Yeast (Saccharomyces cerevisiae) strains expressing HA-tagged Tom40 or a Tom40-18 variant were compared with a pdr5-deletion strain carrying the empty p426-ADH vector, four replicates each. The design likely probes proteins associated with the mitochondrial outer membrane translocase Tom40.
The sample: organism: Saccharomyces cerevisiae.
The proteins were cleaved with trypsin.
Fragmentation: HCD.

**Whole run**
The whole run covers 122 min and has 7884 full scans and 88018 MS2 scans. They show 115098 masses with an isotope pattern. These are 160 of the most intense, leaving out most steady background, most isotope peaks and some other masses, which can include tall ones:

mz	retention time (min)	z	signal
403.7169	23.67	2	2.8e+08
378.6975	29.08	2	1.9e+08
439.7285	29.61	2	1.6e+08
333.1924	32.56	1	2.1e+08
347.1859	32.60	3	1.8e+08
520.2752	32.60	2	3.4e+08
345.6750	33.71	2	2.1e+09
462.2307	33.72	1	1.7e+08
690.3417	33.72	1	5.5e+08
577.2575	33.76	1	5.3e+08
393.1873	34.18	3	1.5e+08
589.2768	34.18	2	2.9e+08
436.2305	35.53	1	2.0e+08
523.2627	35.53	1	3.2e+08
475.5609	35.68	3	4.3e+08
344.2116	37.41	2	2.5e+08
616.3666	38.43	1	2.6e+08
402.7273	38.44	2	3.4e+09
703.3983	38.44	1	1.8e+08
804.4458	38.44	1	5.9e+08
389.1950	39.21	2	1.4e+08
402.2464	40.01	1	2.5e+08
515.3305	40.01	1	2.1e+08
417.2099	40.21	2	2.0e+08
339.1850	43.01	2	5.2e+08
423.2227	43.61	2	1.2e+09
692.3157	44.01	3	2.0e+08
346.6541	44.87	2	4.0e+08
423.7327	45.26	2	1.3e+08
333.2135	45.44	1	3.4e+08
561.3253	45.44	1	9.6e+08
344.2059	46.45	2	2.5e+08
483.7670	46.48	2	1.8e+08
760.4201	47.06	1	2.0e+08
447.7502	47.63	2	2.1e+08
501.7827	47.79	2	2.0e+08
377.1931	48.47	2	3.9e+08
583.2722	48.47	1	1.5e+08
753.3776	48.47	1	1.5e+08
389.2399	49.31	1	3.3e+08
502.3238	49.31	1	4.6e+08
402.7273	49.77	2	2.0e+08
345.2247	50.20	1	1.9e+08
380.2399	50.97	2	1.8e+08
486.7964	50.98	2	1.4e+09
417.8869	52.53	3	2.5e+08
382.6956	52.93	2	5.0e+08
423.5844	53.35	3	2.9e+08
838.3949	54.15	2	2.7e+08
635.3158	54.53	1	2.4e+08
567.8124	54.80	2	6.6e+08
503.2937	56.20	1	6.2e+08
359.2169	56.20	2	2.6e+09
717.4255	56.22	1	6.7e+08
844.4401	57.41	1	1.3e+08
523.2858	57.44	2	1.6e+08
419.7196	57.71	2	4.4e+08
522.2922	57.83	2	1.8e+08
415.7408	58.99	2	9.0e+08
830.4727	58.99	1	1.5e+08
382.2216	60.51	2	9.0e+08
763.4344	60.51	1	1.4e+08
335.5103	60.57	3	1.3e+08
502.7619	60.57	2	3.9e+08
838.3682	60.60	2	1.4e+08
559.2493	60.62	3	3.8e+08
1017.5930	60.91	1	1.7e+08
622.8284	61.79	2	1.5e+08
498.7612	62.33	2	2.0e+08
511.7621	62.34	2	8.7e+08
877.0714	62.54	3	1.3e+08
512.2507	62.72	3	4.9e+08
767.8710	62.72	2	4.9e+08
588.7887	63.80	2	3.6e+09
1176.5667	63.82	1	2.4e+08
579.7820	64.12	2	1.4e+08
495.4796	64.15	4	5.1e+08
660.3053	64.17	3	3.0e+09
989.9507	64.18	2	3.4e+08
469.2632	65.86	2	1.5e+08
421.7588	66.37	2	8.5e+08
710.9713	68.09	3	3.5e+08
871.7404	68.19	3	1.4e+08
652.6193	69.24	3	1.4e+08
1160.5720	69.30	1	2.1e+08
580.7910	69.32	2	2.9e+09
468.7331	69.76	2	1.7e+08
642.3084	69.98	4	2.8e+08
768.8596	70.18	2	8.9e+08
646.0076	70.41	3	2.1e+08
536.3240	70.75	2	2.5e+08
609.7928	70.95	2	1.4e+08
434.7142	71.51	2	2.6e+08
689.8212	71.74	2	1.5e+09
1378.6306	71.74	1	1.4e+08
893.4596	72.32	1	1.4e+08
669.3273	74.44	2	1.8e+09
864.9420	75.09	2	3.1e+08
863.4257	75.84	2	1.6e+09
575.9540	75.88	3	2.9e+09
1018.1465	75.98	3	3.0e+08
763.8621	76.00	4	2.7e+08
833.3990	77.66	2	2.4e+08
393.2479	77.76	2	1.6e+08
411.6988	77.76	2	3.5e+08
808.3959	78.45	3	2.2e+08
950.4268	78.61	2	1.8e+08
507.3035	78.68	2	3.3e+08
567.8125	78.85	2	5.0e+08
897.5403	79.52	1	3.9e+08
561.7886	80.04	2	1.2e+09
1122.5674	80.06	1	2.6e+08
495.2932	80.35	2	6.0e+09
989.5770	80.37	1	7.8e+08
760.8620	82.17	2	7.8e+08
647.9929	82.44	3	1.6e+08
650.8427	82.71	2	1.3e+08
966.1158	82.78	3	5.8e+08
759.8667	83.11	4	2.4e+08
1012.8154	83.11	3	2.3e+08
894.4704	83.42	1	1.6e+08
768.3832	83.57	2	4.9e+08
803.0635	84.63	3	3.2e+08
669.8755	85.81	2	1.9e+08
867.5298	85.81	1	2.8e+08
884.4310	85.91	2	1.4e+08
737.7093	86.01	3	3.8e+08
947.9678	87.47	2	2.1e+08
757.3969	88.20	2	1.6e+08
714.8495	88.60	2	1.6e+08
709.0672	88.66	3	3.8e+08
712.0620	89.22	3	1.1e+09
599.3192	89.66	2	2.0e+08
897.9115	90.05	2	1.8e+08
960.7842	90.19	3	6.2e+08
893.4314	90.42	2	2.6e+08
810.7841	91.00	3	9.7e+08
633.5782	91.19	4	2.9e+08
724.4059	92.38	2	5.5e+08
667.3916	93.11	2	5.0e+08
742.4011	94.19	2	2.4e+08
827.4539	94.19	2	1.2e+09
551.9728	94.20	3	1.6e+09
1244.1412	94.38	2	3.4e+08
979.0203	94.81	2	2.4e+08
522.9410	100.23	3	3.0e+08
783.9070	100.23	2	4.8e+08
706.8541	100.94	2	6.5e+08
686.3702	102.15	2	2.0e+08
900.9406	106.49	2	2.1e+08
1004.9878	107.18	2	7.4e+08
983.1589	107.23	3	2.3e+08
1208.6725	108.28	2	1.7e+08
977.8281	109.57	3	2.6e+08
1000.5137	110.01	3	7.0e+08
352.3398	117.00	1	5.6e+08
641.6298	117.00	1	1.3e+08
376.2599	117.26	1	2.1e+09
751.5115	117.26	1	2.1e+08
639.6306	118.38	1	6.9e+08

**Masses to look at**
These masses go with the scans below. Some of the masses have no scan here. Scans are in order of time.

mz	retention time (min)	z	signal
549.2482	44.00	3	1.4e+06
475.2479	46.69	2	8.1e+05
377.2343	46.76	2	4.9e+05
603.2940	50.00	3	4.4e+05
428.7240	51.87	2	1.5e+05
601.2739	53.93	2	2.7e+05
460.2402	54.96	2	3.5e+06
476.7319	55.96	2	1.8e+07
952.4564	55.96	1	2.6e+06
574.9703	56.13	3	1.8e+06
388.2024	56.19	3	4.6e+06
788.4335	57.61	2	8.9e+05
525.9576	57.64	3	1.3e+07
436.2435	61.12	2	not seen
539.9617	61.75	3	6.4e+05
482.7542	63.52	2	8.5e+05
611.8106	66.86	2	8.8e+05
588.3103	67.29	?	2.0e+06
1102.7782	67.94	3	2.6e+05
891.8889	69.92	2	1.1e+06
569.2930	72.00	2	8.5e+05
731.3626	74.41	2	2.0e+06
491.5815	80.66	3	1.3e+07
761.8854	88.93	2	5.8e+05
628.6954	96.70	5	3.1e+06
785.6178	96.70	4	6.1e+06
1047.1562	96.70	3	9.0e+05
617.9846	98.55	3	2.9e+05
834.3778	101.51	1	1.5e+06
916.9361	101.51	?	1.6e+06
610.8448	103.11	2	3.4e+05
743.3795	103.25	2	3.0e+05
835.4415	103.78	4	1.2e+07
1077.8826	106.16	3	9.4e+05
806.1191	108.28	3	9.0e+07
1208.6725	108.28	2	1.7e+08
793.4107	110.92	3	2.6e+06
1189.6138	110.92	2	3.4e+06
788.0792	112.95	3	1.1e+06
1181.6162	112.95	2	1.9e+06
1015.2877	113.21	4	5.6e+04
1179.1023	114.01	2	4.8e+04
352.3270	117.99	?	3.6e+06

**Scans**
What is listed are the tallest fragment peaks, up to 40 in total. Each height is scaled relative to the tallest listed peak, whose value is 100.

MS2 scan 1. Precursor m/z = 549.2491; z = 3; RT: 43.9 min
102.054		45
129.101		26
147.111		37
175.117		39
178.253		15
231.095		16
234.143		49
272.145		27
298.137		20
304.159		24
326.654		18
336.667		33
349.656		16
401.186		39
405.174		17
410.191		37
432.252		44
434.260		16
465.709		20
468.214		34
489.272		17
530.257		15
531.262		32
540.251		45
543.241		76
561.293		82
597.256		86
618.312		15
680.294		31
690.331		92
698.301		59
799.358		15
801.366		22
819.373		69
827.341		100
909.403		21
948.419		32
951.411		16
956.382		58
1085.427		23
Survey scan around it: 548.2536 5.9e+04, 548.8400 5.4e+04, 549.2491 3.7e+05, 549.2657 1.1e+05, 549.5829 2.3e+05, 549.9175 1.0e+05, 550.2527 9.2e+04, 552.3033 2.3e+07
Putative peptide: (-17.03)-QRAEETEEEEKER [secure, 99%]
Marked peaks:
175.117: y1
304.159: y2
432.252: y3
561.293: y4
690.331: y5
819.373: y6
410.191: y6²⁺
948.419: y7
468.214: b4
597.256: b5
698.301: b6
349.656: b6²⁺
827.341: b7
956.382: b8
1085.427: b9
272.145: y4-H2O²⁺
336.667: y5-H2O²⁺
801.366: y6-H2O
401.186: y6-H2O²⁺
465.709: y7-H2O²⁺
680.294: b6-H2O
405.174: b7-H2O²⁺
543.241: precursor-H2O³⁺
231.095: int. ET
102.054: immonium E

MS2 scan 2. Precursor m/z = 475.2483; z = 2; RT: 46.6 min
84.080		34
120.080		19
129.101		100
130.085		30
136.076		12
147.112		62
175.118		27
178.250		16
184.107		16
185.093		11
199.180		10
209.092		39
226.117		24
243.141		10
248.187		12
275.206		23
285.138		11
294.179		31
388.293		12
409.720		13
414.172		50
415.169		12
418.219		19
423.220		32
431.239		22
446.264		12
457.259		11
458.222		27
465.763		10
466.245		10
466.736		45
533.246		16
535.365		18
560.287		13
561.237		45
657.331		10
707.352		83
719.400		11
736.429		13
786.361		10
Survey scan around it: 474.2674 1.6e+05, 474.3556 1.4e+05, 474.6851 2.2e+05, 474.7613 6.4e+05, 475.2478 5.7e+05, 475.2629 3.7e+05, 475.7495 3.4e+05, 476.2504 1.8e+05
Putative peptide: NKFEHFK [secure, 99%]
Marked peaks:
147.112: y1
294.179: y2
431.239: y3
560.287: y4
707.352: y5
418.219: y6²⁺
243.141: b2
129.101: y1-H2O
130.085: y1-NH3
409.720: y6-NH3²⁺
226.117: b2-NH3
786.361: b6-NH3
466.245: precursor-H2O²⁺
466.736: precursor-NH3²⁺
414.172: int. FEH
84.080: immonium K-NH3
120.080: immonium F

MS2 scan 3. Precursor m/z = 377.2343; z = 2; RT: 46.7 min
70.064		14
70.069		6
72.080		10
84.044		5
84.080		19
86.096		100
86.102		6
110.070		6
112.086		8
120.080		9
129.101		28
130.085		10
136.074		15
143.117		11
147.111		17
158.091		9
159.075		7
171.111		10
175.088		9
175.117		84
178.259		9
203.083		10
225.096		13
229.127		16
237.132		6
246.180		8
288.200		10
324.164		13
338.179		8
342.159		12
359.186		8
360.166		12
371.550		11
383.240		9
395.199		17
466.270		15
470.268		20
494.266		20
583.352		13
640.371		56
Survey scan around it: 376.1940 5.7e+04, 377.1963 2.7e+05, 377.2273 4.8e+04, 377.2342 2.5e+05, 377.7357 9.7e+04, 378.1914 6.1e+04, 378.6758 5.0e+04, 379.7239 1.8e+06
Putative peptide: LGISHVK [probable, 95%]
Marked peaks:
147.111: y1
246.180: y2
383.240: y3
470.268: y4
583.352: y5
640.371: y6
171.111: b2
129.101: y1-H2O
130.085: y1-NH3
143.117: a2
225.096: int. SH
237.132: int. HV
324.164: int. SHV
338.179: int. ISH
395.199: int. GISH
72.080: immonium V
84.080: immonium K-NH3
86.096: immonium L/I
110.070: immonium H

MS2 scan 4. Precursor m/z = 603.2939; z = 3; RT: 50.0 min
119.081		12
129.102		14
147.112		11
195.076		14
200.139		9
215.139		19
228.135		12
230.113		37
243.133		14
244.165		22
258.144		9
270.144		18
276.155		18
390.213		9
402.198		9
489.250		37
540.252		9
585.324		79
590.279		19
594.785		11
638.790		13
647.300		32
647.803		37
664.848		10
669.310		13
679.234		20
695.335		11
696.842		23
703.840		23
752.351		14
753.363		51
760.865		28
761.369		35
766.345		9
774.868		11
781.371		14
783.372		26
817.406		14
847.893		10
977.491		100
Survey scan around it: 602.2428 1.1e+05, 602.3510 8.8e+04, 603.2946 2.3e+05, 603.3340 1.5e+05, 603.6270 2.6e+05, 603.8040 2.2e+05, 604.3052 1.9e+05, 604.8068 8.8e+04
Putative peptide: SSLNLNTTSHPHEASGR [probable, 90%]
Marked peaks:
390.213: y4
753.363: y7
590.279: y11²⁺
647.300: y12²⁺
703.840: y13²⁺
760.865: y14²⁺
817.406: y15²⁺
402.198: b4
638.790: y12-NH3²⁺
695.335: y13-NH3²⁺
752.351: y14-NH3²⁺
270.144: b3-H2O
647.803: y12²⁺ iso1
761.369: y14²⁺ iso1

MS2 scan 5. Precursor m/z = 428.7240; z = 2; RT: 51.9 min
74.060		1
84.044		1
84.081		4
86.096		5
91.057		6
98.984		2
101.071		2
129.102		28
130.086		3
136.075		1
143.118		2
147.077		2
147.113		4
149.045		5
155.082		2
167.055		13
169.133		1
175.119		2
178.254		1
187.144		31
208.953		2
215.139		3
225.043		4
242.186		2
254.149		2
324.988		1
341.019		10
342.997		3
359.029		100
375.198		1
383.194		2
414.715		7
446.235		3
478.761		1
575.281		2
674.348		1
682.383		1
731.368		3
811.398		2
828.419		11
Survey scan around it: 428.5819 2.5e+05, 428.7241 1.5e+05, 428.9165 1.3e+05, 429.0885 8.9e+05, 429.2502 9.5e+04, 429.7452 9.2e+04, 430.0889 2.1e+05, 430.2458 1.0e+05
Putative peptide: SSTSYAIK [uncertain, 60%]
Marked peaks:
147.113: y1
682.383: y6
129.102: y1-H2O
130.086: y1-NH3
242.186: y2-H2O
147.077: a2
74.060: immonium T
84.081: immonium K-NH3
86.096: immonium L/I
136.075: immonium Y

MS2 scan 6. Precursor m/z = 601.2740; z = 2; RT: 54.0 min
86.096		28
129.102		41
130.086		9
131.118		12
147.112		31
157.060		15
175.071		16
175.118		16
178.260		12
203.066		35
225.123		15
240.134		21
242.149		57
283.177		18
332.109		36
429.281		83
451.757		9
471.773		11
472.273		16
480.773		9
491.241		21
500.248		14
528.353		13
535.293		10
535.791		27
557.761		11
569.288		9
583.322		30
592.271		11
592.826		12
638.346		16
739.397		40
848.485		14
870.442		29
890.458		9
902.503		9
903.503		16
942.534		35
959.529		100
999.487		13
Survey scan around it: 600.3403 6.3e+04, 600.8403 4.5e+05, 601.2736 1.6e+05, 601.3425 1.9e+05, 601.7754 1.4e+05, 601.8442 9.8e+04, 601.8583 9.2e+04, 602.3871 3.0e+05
Putative peptide: SDEMTESFKK [secure, 99%]
Marked peaks:
147.112: y1
638.346: y5
739.397: y6
870.442: y7
999.487: y8
500.248: y8²⁺
557.761: y9²⁺
203.066: b2
332.109: b3
129.102: y1-H2O
130.086: y1-NH3
491.241: y8-H2O²⁺
175.071: a2
592.271: precursor-H2O²⁺

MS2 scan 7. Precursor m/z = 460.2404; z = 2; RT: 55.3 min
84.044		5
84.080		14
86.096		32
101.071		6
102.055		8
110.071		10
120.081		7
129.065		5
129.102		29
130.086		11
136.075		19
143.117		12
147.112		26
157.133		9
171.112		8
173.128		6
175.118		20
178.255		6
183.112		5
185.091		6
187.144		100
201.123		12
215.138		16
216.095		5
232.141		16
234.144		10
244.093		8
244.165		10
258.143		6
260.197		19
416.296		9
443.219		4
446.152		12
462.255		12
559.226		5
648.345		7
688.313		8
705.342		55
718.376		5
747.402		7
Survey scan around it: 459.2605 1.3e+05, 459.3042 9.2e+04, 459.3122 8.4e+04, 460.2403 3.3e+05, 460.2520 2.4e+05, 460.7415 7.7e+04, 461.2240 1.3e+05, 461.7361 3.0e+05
Putative peptide: TINESDLK [favoured, 80%]
Marked peaks:
147.112: y1
260.197: y2
462.255: y4
705.342: y6
215.138: b2
129.102: y1-H2O
130.086: y1-NH3
688.313: y6-NH3
187.144: a2
216.095: int. NE-CO
244.093: int. NE
446.152: int. NESD
84.044: immonium E-H2O
84.080: immonium K-NH3
86.096: immonium L/I
102.055: immonium E

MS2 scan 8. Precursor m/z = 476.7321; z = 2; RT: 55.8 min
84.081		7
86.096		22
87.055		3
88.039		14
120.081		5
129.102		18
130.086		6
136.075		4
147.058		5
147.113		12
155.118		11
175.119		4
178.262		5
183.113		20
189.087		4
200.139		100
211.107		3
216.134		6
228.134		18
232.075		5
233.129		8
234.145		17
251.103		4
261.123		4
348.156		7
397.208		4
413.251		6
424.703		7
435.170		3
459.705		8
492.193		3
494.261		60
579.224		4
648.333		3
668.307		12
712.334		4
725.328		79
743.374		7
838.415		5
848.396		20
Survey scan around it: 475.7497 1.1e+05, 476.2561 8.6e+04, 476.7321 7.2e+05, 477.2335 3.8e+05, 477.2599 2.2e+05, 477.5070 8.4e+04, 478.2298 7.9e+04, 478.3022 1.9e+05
Putative peptide: NLGC[+71.0371]PYSK [probable, 90%]
Marked peaks:
147.113: y1
234.145: y2
397.208: y3
494.261: y4
668.307: y5
725.328: y6
838.415: y7
228.134: b2
129.102: y1-H2O
130.086: y1-NH3
216.134: y2-H2O
211.107: b2-NH3
87.055: a1
200.139: a2
232.075: int. GC[+71.0371]
233.129: int. PY-CO
251.103: int. YS
261.123: int. PY
348.156: int. PYS
435.170: int. C[+71.0371]PY
492.193: int. GC[+71.0371]PY
84.081: immonium K-NH3
86.096: immonium L/I
136.075: immonium Y

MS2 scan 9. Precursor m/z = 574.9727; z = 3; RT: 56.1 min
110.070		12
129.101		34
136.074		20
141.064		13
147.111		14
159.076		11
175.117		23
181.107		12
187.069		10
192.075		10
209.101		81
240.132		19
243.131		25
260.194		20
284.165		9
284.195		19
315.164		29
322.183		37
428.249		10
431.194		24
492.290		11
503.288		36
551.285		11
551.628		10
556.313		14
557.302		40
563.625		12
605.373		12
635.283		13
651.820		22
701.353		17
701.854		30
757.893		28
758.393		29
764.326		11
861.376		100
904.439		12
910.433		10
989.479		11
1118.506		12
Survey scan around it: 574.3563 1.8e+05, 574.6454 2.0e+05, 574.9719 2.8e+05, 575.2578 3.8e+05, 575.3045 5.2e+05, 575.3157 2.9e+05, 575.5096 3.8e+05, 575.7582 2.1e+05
Putative peptide: AHLVAIEKPEC[+71.0371]TGQR [probable, 90%]
Marked peaks:
175.117: y1
635.283: y5
764.326: y6
861.376: y7
431.194: y7²⁺
989.479: y8
1118.506: y9
651.820: y11²⁺
701.353: y12²⁺
757.893: y13²⁺
551.285: y14³⁺
209.101: b2
322.183: b3
492.290: b5
605.373: b6
701.854: b13-H2O²⁺
181.107: a2
141.064: int. TG-H2O
159.076: int. TG
243.131: int. IE
284.195: int. LVA
110.070: immonium H
758.393: y13²⁺ iso1

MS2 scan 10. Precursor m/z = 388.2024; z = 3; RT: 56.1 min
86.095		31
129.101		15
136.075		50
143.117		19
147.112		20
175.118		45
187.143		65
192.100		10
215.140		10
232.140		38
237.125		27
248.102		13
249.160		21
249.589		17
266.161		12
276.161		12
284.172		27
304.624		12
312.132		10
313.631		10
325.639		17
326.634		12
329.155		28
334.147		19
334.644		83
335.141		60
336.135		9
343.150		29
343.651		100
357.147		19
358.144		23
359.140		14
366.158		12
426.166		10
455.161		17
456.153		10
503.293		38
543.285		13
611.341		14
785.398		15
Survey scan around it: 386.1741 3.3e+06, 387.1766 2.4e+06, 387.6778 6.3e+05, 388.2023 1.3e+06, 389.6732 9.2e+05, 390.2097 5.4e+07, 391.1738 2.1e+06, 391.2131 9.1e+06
Putative peptide: LYTC[+71.0371]EVVHK [favoured, 70%]
Marked peaks:
147.112: y1
284.172: y2
611.341: y5
785.398: y6
129.101: y1-H2O
266.161: y2-H2O
249.160: a2
86.095: immonium L/I
136.075: immonium Y

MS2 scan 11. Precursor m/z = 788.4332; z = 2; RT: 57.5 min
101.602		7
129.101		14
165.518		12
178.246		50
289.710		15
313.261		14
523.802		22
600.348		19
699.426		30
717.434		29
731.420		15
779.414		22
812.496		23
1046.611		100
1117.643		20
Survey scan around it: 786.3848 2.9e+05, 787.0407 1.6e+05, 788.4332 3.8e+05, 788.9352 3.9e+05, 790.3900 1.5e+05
Putative peptide: NKDTAPHIVVATPGR [probable, 90%]
Marked peaks:
600.348: y6
699.426: y7
812.496: y8
1046.611: y10
523.802: y10²⁺
1117.643: y11
731.420: y14²⁺
779.414: precursor-H2O²⁺

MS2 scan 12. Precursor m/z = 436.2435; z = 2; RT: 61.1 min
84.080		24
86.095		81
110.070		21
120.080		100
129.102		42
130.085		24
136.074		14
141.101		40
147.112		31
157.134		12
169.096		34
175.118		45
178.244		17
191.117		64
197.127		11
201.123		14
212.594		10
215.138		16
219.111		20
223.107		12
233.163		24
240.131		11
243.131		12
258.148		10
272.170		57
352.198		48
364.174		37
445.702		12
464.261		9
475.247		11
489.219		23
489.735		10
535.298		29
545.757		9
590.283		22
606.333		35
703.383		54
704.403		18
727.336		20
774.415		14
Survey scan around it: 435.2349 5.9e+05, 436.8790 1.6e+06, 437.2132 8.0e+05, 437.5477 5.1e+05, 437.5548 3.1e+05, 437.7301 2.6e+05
Putative peptide: PAPAAAFAR [secure, 99%]
Marked peaks:
175.118: y1
464.261: y4
535.298: y5
606.333: y6
703.383: y7
352.198: y7²⁺
774.415: y8
169.096: b2
141.101: a2
120.080: immonium F

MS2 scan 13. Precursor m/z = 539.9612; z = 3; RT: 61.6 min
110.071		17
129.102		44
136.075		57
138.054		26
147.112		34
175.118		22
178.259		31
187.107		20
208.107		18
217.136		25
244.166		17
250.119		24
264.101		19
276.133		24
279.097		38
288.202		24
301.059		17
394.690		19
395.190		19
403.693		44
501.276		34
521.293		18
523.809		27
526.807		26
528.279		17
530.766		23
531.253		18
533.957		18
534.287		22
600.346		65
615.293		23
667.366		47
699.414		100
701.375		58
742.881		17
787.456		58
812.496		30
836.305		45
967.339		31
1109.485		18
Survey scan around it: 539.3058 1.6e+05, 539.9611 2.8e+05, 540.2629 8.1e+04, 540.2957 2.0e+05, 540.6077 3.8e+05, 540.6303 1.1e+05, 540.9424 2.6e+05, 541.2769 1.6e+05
Against scan 11, this peptide measures about 42.01 Da heavier. Recurring here: that scan's y6, y7, y8 and y10²⁺.
Putative peptide: (+42.01)-NKDTAPHIVVATPGR [favoured, 75%]; or NK(+42.01)DTAPHIVVATPGR [outside chance, 5%]
Marked peaks (best match):
175.118: y1
501.276: y5
600.346: y6
699.414: y7
812.496: y8
523.809: y10²⁺
667.366: y13²⁺
403.693: b7²⁺
394.690: b7-H2O²⁺
533.957: precursor-H2O³⁺
534.287: precursor-NH3³⁺
110.071: immonium H
395.190: b7-H2O²⁺ iso1

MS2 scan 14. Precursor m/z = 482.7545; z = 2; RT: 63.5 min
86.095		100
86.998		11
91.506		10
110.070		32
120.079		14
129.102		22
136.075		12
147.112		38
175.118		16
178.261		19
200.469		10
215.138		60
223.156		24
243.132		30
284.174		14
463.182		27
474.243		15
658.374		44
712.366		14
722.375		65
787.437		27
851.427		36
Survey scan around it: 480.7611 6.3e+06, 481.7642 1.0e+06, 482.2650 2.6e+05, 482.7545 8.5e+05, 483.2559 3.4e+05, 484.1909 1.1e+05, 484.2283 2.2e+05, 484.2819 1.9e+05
Putative peptide: unassigned

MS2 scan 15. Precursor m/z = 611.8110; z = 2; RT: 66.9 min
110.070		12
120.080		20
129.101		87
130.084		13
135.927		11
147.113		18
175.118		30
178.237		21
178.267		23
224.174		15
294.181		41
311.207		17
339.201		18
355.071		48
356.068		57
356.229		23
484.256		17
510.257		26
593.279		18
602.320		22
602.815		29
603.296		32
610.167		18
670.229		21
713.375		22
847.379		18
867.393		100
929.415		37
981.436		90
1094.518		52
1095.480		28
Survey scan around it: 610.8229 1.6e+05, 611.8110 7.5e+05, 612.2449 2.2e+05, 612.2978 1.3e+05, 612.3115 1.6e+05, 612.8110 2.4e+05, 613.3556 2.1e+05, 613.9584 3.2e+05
Putative peptide: KLNPMESEFK [secure, 99%]
Marked peaks:
147.113: y1
294.181: y2
510.257: y4
867.393: y7
981.436: y8
1094.518: y9
356.229: b3
713.375: b6
129.101: y1-H2O
130.084: y1-NH3
224.174: b2-H2O
339.201: b3-NH3
603.296: precursor-NH3²⁺
120.080: immonium F

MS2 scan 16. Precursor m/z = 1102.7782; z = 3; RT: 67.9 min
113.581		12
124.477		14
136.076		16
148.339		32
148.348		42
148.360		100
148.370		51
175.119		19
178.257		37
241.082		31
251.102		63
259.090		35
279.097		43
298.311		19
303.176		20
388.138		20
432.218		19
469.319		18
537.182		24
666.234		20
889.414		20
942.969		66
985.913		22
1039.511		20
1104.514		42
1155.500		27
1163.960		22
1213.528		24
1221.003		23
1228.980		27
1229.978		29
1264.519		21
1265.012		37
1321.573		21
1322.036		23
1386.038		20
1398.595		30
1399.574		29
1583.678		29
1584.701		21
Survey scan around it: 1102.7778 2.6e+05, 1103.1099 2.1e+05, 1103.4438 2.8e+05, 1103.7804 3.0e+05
Putative peptide: DYEEELANDQEEEEGQGEGHENQSQEQR [probable, 90%]
Marked peaks:
175.119: y1
303.176: y2
432.218: y3
889.414: y7
1155.500: y9
1398.595: y12
1583.678: y14
985.913: y17²⁺
1228.980: y21²⁺
1264.519: y22²⁺
279.097: b2
537.182: b4
666.234: b5
251.102: a2
388.138: int. EEE
136.076: immonium Y
1265.012: y22²⁺ iso1

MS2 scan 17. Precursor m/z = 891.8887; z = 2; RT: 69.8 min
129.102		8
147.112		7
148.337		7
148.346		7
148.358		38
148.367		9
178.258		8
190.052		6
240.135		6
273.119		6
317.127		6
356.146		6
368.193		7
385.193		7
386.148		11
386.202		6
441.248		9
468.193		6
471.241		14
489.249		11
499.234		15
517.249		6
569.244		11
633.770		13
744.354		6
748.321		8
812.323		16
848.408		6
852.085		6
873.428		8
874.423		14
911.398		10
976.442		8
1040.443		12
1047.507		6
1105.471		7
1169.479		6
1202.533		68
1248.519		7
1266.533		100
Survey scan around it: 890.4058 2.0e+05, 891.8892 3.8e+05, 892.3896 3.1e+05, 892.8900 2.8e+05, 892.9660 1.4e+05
Putative peptide: MGAGSLPEEVNETC[+71.0371]M[+15.9949]K [probable, 90%]
Marked peaks:
147.112: y1
468.193: y3
569.244: y4
812.323: y6
911.398: y7
1040.443: y8
1169.479: y9
1266.533: y10
633.770: y10²⁺
317.127: b4
517.249: b6
129.102: y1-H2O
976.442: y8-CH4SO
1202.533: y10-CH4SO
1248.519: y10-H2O
386.148: b5-H2O
499.234: b6-H2O
489.249: a6
273.119: int. GAGS
356.146: int. PEE

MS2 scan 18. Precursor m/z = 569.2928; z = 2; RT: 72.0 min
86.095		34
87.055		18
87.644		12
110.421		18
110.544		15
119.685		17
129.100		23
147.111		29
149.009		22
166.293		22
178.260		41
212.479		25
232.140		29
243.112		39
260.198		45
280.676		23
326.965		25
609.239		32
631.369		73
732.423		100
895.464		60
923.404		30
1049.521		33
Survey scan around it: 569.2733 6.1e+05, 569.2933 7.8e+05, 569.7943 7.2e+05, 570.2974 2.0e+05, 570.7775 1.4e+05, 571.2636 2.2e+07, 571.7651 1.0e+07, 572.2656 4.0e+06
Putative peptide: AGNYTLEEIK [secure, 99%]
Marked peaks:
147.111: y1
260.198: y2
631.369: y5
732.423: y6
895.464: y7
243.112: b3
1049.521: y9-NH3
86.095: immonium L/I
87.055: immonium N

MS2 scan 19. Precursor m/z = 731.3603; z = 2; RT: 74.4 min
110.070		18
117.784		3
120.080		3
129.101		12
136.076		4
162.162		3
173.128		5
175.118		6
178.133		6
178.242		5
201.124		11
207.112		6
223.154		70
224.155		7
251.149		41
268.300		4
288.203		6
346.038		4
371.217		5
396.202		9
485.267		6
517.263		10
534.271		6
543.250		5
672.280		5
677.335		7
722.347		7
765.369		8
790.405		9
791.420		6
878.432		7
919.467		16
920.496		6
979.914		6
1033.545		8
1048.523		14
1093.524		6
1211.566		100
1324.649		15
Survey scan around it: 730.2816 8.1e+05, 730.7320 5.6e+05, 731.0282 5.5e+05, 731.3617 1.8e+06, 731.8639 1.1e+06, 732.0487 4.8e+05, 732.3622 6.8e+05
Putative peptide: HIYEEIC[+71.0371]SQLR [probable, 90%]
Marked peaks:
175.118: y1
288.203: y2
677.335: y5
919.467: y7
1048.523: y8
1211.566: y9
1324.649: y10
251.149: b2
543.250: b4
396.202: b3-H2O
223.154: a2
722.347: precursor-H2O²⁺
110.070: immonium H
136.076: immonium Y
224.155: a2 iso1

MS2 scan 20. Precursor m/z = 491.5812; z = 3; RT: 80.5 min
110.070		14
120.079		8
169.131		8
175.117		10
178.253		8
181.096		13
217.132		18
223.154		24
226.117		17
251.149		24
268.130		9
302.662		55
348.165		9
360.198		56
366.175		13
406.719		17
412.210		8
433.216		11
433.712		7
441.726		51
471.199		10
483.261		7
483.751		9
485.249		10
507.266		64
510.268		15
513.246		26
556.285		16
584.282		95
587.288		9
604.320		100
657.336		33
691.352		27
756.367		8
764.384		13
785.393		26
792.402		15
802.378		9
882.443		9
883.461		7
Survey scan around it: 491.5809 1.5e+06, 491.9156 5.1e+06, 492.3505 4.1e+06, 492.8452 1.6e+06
Putative peptide: no confident match

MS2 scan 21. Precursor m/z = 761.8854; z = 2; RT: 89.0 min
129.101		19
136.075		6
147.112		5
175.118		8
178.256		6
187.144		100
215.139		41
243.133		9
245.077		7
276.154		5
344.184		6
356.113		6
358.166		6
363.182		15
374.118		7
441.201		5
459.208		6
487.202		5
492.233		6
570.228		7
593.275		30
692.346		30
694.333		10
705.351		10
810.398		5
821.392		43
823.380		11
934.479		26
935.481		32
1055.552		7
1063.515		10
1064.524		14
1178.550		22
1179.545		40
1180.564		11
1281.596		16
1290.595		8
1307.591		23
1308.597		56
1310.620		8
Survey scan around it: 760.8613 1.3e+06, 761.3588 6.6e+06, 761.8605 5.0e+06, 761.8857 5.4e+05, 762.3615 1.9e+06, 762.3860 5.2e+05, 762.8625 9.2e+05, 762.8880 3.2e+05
Putative peptide: LKDDQLEYLEEK [favoured, 80%]
Marked peaks:
147.112: y1
276.154: y2
810.398: y6
1281.596: y10
705.351: y11²⁺
136.075: immonium Y

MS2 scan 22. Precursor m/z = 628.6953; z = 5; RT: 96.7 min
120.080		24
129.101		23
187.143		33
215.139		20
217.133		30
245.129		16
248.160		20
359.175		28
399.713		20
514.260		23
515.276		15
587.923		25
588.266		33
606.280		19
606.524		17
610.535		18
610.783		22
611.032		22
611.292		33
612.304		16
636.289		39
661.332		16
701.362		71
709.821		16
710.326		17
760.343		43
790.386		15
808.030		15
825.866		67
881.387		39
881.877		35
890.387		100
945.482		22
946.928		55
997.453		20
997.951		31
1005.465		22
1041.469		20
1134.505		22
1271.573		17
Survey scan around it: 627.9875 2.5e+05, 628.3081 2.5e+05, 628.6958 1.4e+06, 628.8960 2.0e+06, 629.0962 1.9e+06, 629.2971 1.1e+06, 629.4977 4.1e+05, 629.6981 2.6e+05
Putative peptide: LKDWSAPFNSTIEMTFHESQEFHETK [secure, 99%]
Marked peaks:
248.160: y2
514.260: y4
661.332: y5
1005.465: y8
1134.505: y9
1271.573: y10
636.289: y10²⁺
709.821: y11²⁺
760.343: y12²⁺
825.866: y13²⁺
890.387: y14²⁺
946.928: y15²⁺
997.453: y16²⁺
701.362: b6
399.713: b7²⁺
945.482: b8
129.101: y1-H2O
881.387: y14-H2O²⁺
881.877: y14-NH3²⁺
187.143: int. TI-CO
215.139: int. TI
217.133: int. PF-CO
245.129: int. PF
359.175: int. PFN
120.080: immonium F
710.326: y11²⁺ iso1
997.951: y16²⁺ iso1

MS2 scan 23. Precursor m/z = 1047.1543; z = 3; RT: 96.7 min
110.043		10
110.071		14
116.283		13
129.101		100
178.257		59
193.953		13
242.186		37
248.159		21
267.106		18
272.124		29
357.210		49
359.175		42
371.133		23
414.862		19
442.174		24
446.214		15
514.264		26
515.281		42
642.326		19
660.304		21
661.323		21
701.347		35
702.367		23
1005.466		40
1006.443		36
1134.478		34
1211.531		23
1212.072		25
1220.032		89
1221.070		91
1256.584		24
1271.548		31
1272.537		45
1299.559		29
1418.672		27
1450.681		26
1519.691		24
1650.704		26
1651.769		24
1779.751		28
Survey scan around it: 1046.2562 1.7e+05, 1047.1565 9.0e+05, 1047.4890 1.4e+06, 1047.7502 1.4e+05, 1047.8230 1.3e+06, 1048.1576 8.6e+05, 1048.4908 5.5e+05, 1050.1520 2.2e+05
Same neutral mass as scan 22, at another charge and at about the same time. Shared peaks include scan 22's b6, y2, y4, y5, y8 and y10.
Putative peptide: LKDWSAPFNSTIEMTFHESQEFHETK [probable, 90%]
Marked peaks:
248.159: y2
514.264: y4
661.323: y5
1005.466: y8
1134.478: y9
1271.548: y10
1519.691: y12
1650.704: y13
1779.751: y14
1220.032: y20²⁺
242.186: b2
357.210: b3
701.347: b6
129.101: y1-H2O
1211.531: y20-NH3²⁺
110.071: immonium H

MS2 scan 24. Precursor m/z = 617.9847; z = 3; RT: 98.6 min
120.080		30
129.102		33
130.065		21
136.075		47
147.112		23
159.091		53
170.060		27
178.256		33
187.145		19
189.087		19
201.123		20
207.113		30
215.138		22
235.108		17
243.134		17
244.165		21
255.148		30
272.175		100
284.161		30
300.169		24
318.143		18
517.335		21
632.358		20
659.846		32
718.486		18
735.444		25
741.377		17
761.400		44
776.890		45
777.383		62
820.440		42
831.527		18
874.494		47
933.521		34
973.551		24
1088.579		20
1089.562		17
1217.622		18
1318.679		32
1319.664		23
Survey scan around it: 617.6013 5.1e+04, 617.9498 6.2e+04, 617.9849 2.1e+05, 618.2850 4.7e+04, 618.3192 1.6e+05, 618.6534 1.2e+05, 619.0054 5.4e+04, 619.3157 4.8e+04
Putative peptide: WIAYTEDVLEDLKEK [secure, 99%]
Marked peaks:
147.112: y1
517.335: y4
632.358: y5
761.400: y6
874.494: y7
973.551: y8
1088.579: y9
1217.622: y10
1318.679: y11
659.846: y11²⁺
741.377: y12²⁺
776.890: y13²⁺
300.169: b2
129.102: y1-H2O
272.175: a2
207.113: int. AY-CO
215.138: int. LE-CO
235.108: int. AY
243.134: int. LE
136.075: immonium Y
159.091: immonium W

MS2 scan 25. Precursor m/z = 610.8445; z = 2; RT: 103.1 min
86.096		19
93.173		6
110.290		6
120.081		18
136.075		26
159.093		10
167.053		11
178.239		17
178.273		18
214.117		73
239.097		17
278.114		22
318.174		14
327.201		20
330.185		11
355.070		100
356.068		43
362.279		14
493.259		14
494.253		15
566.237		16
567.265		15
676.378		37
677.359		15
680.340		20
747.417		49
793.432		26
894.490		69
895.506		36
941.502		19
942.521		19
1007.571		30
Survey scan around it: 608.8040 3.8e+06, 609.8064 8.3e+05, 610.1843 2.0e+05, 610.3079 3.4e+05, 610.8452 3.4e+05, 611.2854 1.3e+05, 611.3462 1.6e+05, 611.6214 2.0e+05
Putative peptide: VNIFAGMIISR [probable, 90%]
Marked peaks:
676.378: y6
747.417: y7
894.490: y8
1007.571: y9
214.117: b2
327.201: b3
330.185: y6-NH3²⁺
942.521: b9-NH3
86.096: immonium L/I
120.081: immonium F

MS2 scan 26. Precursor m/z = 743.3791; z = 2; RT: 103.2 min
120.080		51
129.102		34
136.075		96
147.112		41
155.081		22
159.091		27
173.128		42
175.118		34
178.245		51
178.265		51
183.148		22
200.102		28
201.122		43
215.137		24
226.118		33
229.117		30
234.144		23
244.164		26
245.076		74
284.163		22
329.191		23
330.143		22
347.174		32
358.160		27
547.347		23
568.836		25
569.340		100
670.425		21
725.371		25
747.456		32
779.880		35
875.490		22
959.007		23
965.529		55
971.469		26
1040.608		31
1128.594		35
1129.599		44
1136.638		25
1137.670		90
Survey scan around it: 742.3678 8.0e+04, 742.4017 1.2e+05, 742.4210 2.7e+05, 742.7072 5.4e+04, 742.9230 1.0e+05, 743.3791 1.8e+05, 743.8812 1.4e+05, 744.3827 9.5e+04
Putative peptide: EDIYSMSLTVLSK [secure, 99%]
Marked peaks:
147.112: y1
234.144: y2
547.347: y5
747.456: y7
965.529: y9
1128.594: y10
245.076: b2
358.160: b3
129.102: y1-H2O
136.075: immonium Y
1129.599: y10 iso1

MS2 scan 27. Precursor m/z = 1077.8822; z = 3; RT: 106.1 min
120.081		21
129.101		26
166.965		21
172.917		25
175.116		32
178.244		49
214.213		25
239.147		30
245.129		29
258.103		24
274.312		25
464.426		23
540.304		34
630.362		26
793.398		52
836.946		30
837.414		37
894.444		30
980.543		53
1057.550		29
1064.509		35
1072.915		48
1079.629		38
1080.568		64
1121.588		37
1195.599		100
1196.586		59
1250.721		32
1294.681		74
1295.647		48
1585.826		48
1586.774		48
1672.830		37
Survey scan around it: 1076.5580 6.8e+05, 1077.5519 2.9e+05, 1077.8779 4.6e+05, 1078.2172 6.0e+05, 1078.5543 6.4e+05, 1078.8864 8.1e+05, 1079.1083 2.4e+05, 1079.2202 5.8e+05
Putative peptide: QKTDGNSFLINLIDSPGHVDFSSEVTAALR [uncertain, 60%]
Marked peaks:
175.116: y1
1080.568: y10
1195.599: y11
1294.681: y12
1585.826: y15
793.398: y15²⁺
1672.830: y16
894.444: y17²⁺
239.147: b2-H2O
120.081: b2-H2O²⁺

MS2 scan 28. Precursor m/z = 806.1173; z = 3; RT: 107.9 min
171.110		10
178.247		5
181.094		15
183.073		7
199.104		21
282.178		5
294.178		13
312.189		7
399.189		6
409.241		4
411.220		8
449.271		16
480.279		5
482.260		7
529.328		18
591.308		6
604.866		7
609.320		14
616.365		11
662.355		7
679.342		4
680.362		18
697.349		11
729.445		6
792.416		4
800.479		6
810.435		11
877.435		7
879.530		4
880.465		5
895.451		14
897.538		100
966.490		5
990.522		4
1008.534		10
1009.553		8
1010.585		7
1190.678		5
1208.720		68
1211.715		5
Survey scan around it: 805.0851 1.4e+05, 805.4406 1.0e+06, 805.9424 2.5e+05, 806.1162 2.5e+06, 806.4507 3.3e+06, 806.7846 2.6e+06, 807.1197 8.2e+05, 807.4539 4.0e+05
Putative peptide: (+42.01)-SAPTPLAEASQIPTIPALSPLTAK [probable, 90%]
Marked peaks:
529.328: y5
616.365: y6
729.445: y7
800.479: y8
897.538: y9
449.271: y9²⁺
1208.720: y12
604.866: y12²⁺
399.189: b4
609.320: b6
680.362: b7
879.530: y9-H2O
183.073: b2-H2O
591.308: b6-H2O
662.355: b7-H2O
282.178: int. PLA
294.178: int. TPL-H2O
312.189: int. TPL
409.241: int. PTPL
411.220: int. PLAE
480.279: int. PTPLA
482.260: int. PLAEA

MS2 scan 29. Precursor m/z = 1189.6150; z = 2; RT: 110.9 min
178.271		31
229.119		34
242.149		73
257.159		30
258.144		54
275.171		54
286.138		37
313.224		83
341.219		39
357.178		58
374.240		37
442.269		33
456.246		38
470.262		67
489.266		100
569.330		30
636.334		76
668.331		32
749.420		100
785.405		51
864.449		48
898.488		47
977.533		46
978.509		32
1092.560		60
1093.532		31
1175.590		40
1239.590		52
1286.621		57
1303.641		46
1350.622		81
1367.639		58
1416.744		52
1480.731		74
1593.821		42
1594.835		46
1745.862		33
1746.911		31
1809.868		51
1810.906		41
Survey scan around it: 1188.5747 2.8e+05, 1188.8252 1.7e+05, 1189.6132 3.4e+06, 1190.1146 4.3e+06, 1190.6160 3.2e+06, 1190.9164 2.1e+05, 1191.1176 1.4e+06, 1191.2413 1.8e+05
Putative peptide: LAGVEVSELIQM(+15.99)DLDLFDVQK [secure, 99%]
Marked peaks:
275.171: y2
374.240: y3
489.266: y4
636.334: y5
749.420: y6
864.449: y7
977.533: y8
1092.560: y9
1239.590: y10
1367.639: y11
1480.731: y12
1593.821: y13
242.149: b3
341.219: b4
470.262: b5
569.330: b6
785.405: b8
898.488: b9
257.159: y2-H2O
258.144: y2-NH3
1175.590: y10-CH4SO
1350.622: y11-NH3
1416.744: y12-CH4SO
313.224: a4
442.269: a5
229.119: int. VE
286.138: int. GVE
357.178: int. AGVE
1594.835: y13 iso1

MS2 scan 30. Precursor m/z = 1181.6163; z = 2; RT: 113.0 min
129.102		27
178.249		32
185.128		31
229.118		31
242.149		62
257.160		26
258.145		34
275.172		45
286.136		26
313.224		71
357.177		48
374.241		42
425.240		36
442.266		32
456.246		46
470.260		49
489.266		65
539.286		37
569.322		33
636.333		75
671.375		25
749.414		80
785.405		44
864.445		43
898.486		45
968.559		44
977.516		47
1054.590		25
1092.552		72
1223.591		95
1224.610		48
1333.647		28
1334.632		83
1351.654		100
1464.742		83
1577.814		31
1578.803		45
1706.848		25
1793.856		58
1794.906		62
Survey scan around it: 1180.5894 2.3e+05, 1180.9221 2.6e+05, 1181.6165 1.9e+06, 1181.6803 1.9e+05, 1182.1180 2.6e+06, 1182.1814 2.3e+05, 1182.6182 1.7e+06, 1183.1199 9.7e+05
Against scan 29, this peptide measures about 16.00 Da lighter. Recurring here: scan 29's y2, y3, y4, y5, y6, y7, y8 and y9. Shifted by that mass: that scan's y10 to 1223.591, y11 to 1351.654, y12 to 1464.742, y13 to 1577.814.
Putative peptide: LAGVEVSELIQMDLDLFDVQK [secure, 99%]
Marked peaks:
275.172: y2
374.241: y3
489.266: y4
636.333: y5
749.414: y6
864.445: y7
977.516: y8
1092.552: y9
1223.591: y10
1351.654: y11
1464.742: y12
1577.814: y13
1706.848: y14
185.128: b2
242.149: b3
470.260: b5
569.322: b6
785.405: b8
898.486: b9
129.102: y1-H2O
257.160: y2-H2O
258.145: y2-NH3
1333.647: y11-H2O
1334.632: y11-NH3
442.266: a5
229.118: int. VE
357.177: int. AGVE

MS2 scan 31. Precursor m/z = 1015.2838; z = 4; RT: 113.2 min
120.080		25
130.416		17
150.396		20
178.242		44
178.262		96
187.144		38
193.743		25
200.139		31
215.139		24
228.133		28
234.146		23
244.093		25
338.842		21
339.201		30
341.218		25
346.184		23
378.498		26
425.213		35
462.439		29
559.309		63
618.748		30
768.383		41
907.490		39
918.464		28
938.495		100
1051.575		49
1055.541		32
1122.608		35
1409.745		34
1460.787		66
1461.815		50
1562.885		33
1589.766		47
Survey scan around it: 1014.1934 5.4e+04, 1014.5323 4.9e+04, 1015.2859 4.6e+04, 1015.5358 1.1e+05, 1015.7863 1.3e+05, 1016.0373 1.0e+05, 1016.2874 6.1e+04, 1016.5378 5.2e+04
Putative peptide: TLNPSFSEKGEFTGVAVASFLQSVTPQLALGLETLYSR [uncertain, 60%]
Marked peaks:
425.213: y3
768.383: y6
938.495: y8
1051.575: y9
1122.608: y10
1460.787: y13
215.139: b2
918.464: b18²⁺
187.144: a2
228.133: int. GVA
339.201: int. PQL
341.218: int. VAVA
120.080: immonium F

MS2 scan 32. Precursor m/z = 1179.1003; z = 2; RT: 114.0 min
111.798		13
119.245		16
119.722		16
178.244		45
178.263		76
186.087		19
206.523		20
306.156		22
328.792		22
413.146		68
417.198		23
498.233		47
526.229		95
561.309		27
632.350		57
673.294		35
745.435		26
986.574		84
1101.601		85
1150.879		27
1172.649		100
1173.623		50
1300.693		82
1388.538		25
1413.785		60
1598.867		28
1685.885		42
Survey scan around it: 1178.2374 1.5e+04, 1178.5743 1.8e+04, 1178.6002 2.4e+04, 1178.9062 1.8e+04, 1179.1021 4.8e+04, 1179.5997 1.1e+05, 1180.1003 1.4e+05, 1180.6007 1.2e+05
Putative peptide: (-17.03)-QDWIFSGQLQANGALIASLWR [probable, 90%]
Marked peaks:
561.309: y4
632.350: y5
745.435: y6
986.574: y9
413.146: b3
526.229: b4
673.294: b5
498.233: a4

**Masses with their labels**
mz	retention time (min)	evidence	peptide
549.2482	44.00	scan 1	(-17.03)-QRAEETEEEEKER
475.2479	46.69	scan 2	NKFEHFK
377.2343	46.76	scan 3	LGISHVK
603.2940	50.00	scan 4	SSLNLNTTSHPHEASGR
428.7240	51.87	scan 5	SSTSYAIK (uncertain)
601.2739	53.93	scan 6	SDEMTESFKK
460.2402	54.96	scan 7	TINESDLK (uncertain)
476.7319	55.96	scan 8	NLGC[+71.0371]PYSK
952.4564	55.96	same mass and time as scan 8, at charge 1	NLGC[+71.0371]PYSK
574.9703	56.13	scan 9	AHLVAIEKPEC[+71.0371]TGQR
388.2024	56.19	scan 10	LYTC[+71.0371]EVVHK (uncertain)
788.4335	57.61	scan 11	NKDTAPHIVVATPGR
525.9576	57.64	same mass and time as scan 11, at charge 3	NKDTAPHIVVATPGR
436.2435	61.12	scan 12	PAPAAAFAR
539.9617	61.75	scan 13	(+42.01)-NKDTAPHIVVATPGR (uncertain)
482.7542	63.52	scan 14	not assigned
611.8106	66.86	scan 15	KLNPMESEFK
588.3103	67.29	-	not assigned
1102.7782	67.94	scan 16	DYEEELANDQEEEEGQGEGHENQSQEQR
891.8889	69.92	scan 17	MGAGSLPEEVNETC[+71.0371]M[+15.9949]K
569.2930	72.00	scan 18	AGNYTLEEIK
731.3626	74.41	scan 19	HIYEEIC[+71.0371]SQLR
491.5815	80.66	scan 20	not assigned
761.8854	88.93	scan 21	LKDDQLEYLEEK (uncertain)
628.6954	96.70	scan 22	LKDWSAPFNSTIEMTFHESQEFHETK
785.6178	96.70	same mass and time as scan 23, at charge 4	LKDWSAPFNSTIEMTFHESQEFHETK
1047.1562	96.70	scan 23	LKDWSAPFNSTIEMTFHESQEFHETK
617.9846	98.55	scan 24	WIAYTEDVLEDLKEK
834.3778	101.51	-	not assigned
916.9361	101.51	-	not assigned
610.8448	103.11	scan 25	VNIFAGMIISR
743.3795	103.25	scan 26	EDIYSMSLTVLSK
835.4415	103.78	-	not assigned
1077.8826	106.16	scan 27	QKTDGNSFLINLIDSPGHVDFSSEVTAALR (uncertain)
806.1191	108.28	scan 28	(+42.01)-SAPTPLAEASQIPTIPALSPLTAK
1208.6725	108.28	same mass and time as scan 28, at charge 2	(+42.01)-SAPTPLAEASQIPTIPALSPLTAK
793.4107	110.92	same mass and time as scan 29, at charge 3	LAGVEVSELIQM(+15.99)DLDLFDVQK
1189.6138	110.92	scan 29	LAGVEVSELIQM(+15.99)DLDLFDVQK
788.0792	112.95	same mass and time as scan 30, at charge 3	LAGVEVSELIQMDLDLFDVQK
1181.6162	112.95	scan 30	LAGVEVSELIQMDLDLFDVQK
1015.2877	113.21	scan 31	TLNPSFSEKGEFTGVAVASFLQSVTPQLALGLETLYSR (uncertain)
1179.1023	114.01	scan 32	(-17.03)-QDWIFSGQLQANGALIASLWR
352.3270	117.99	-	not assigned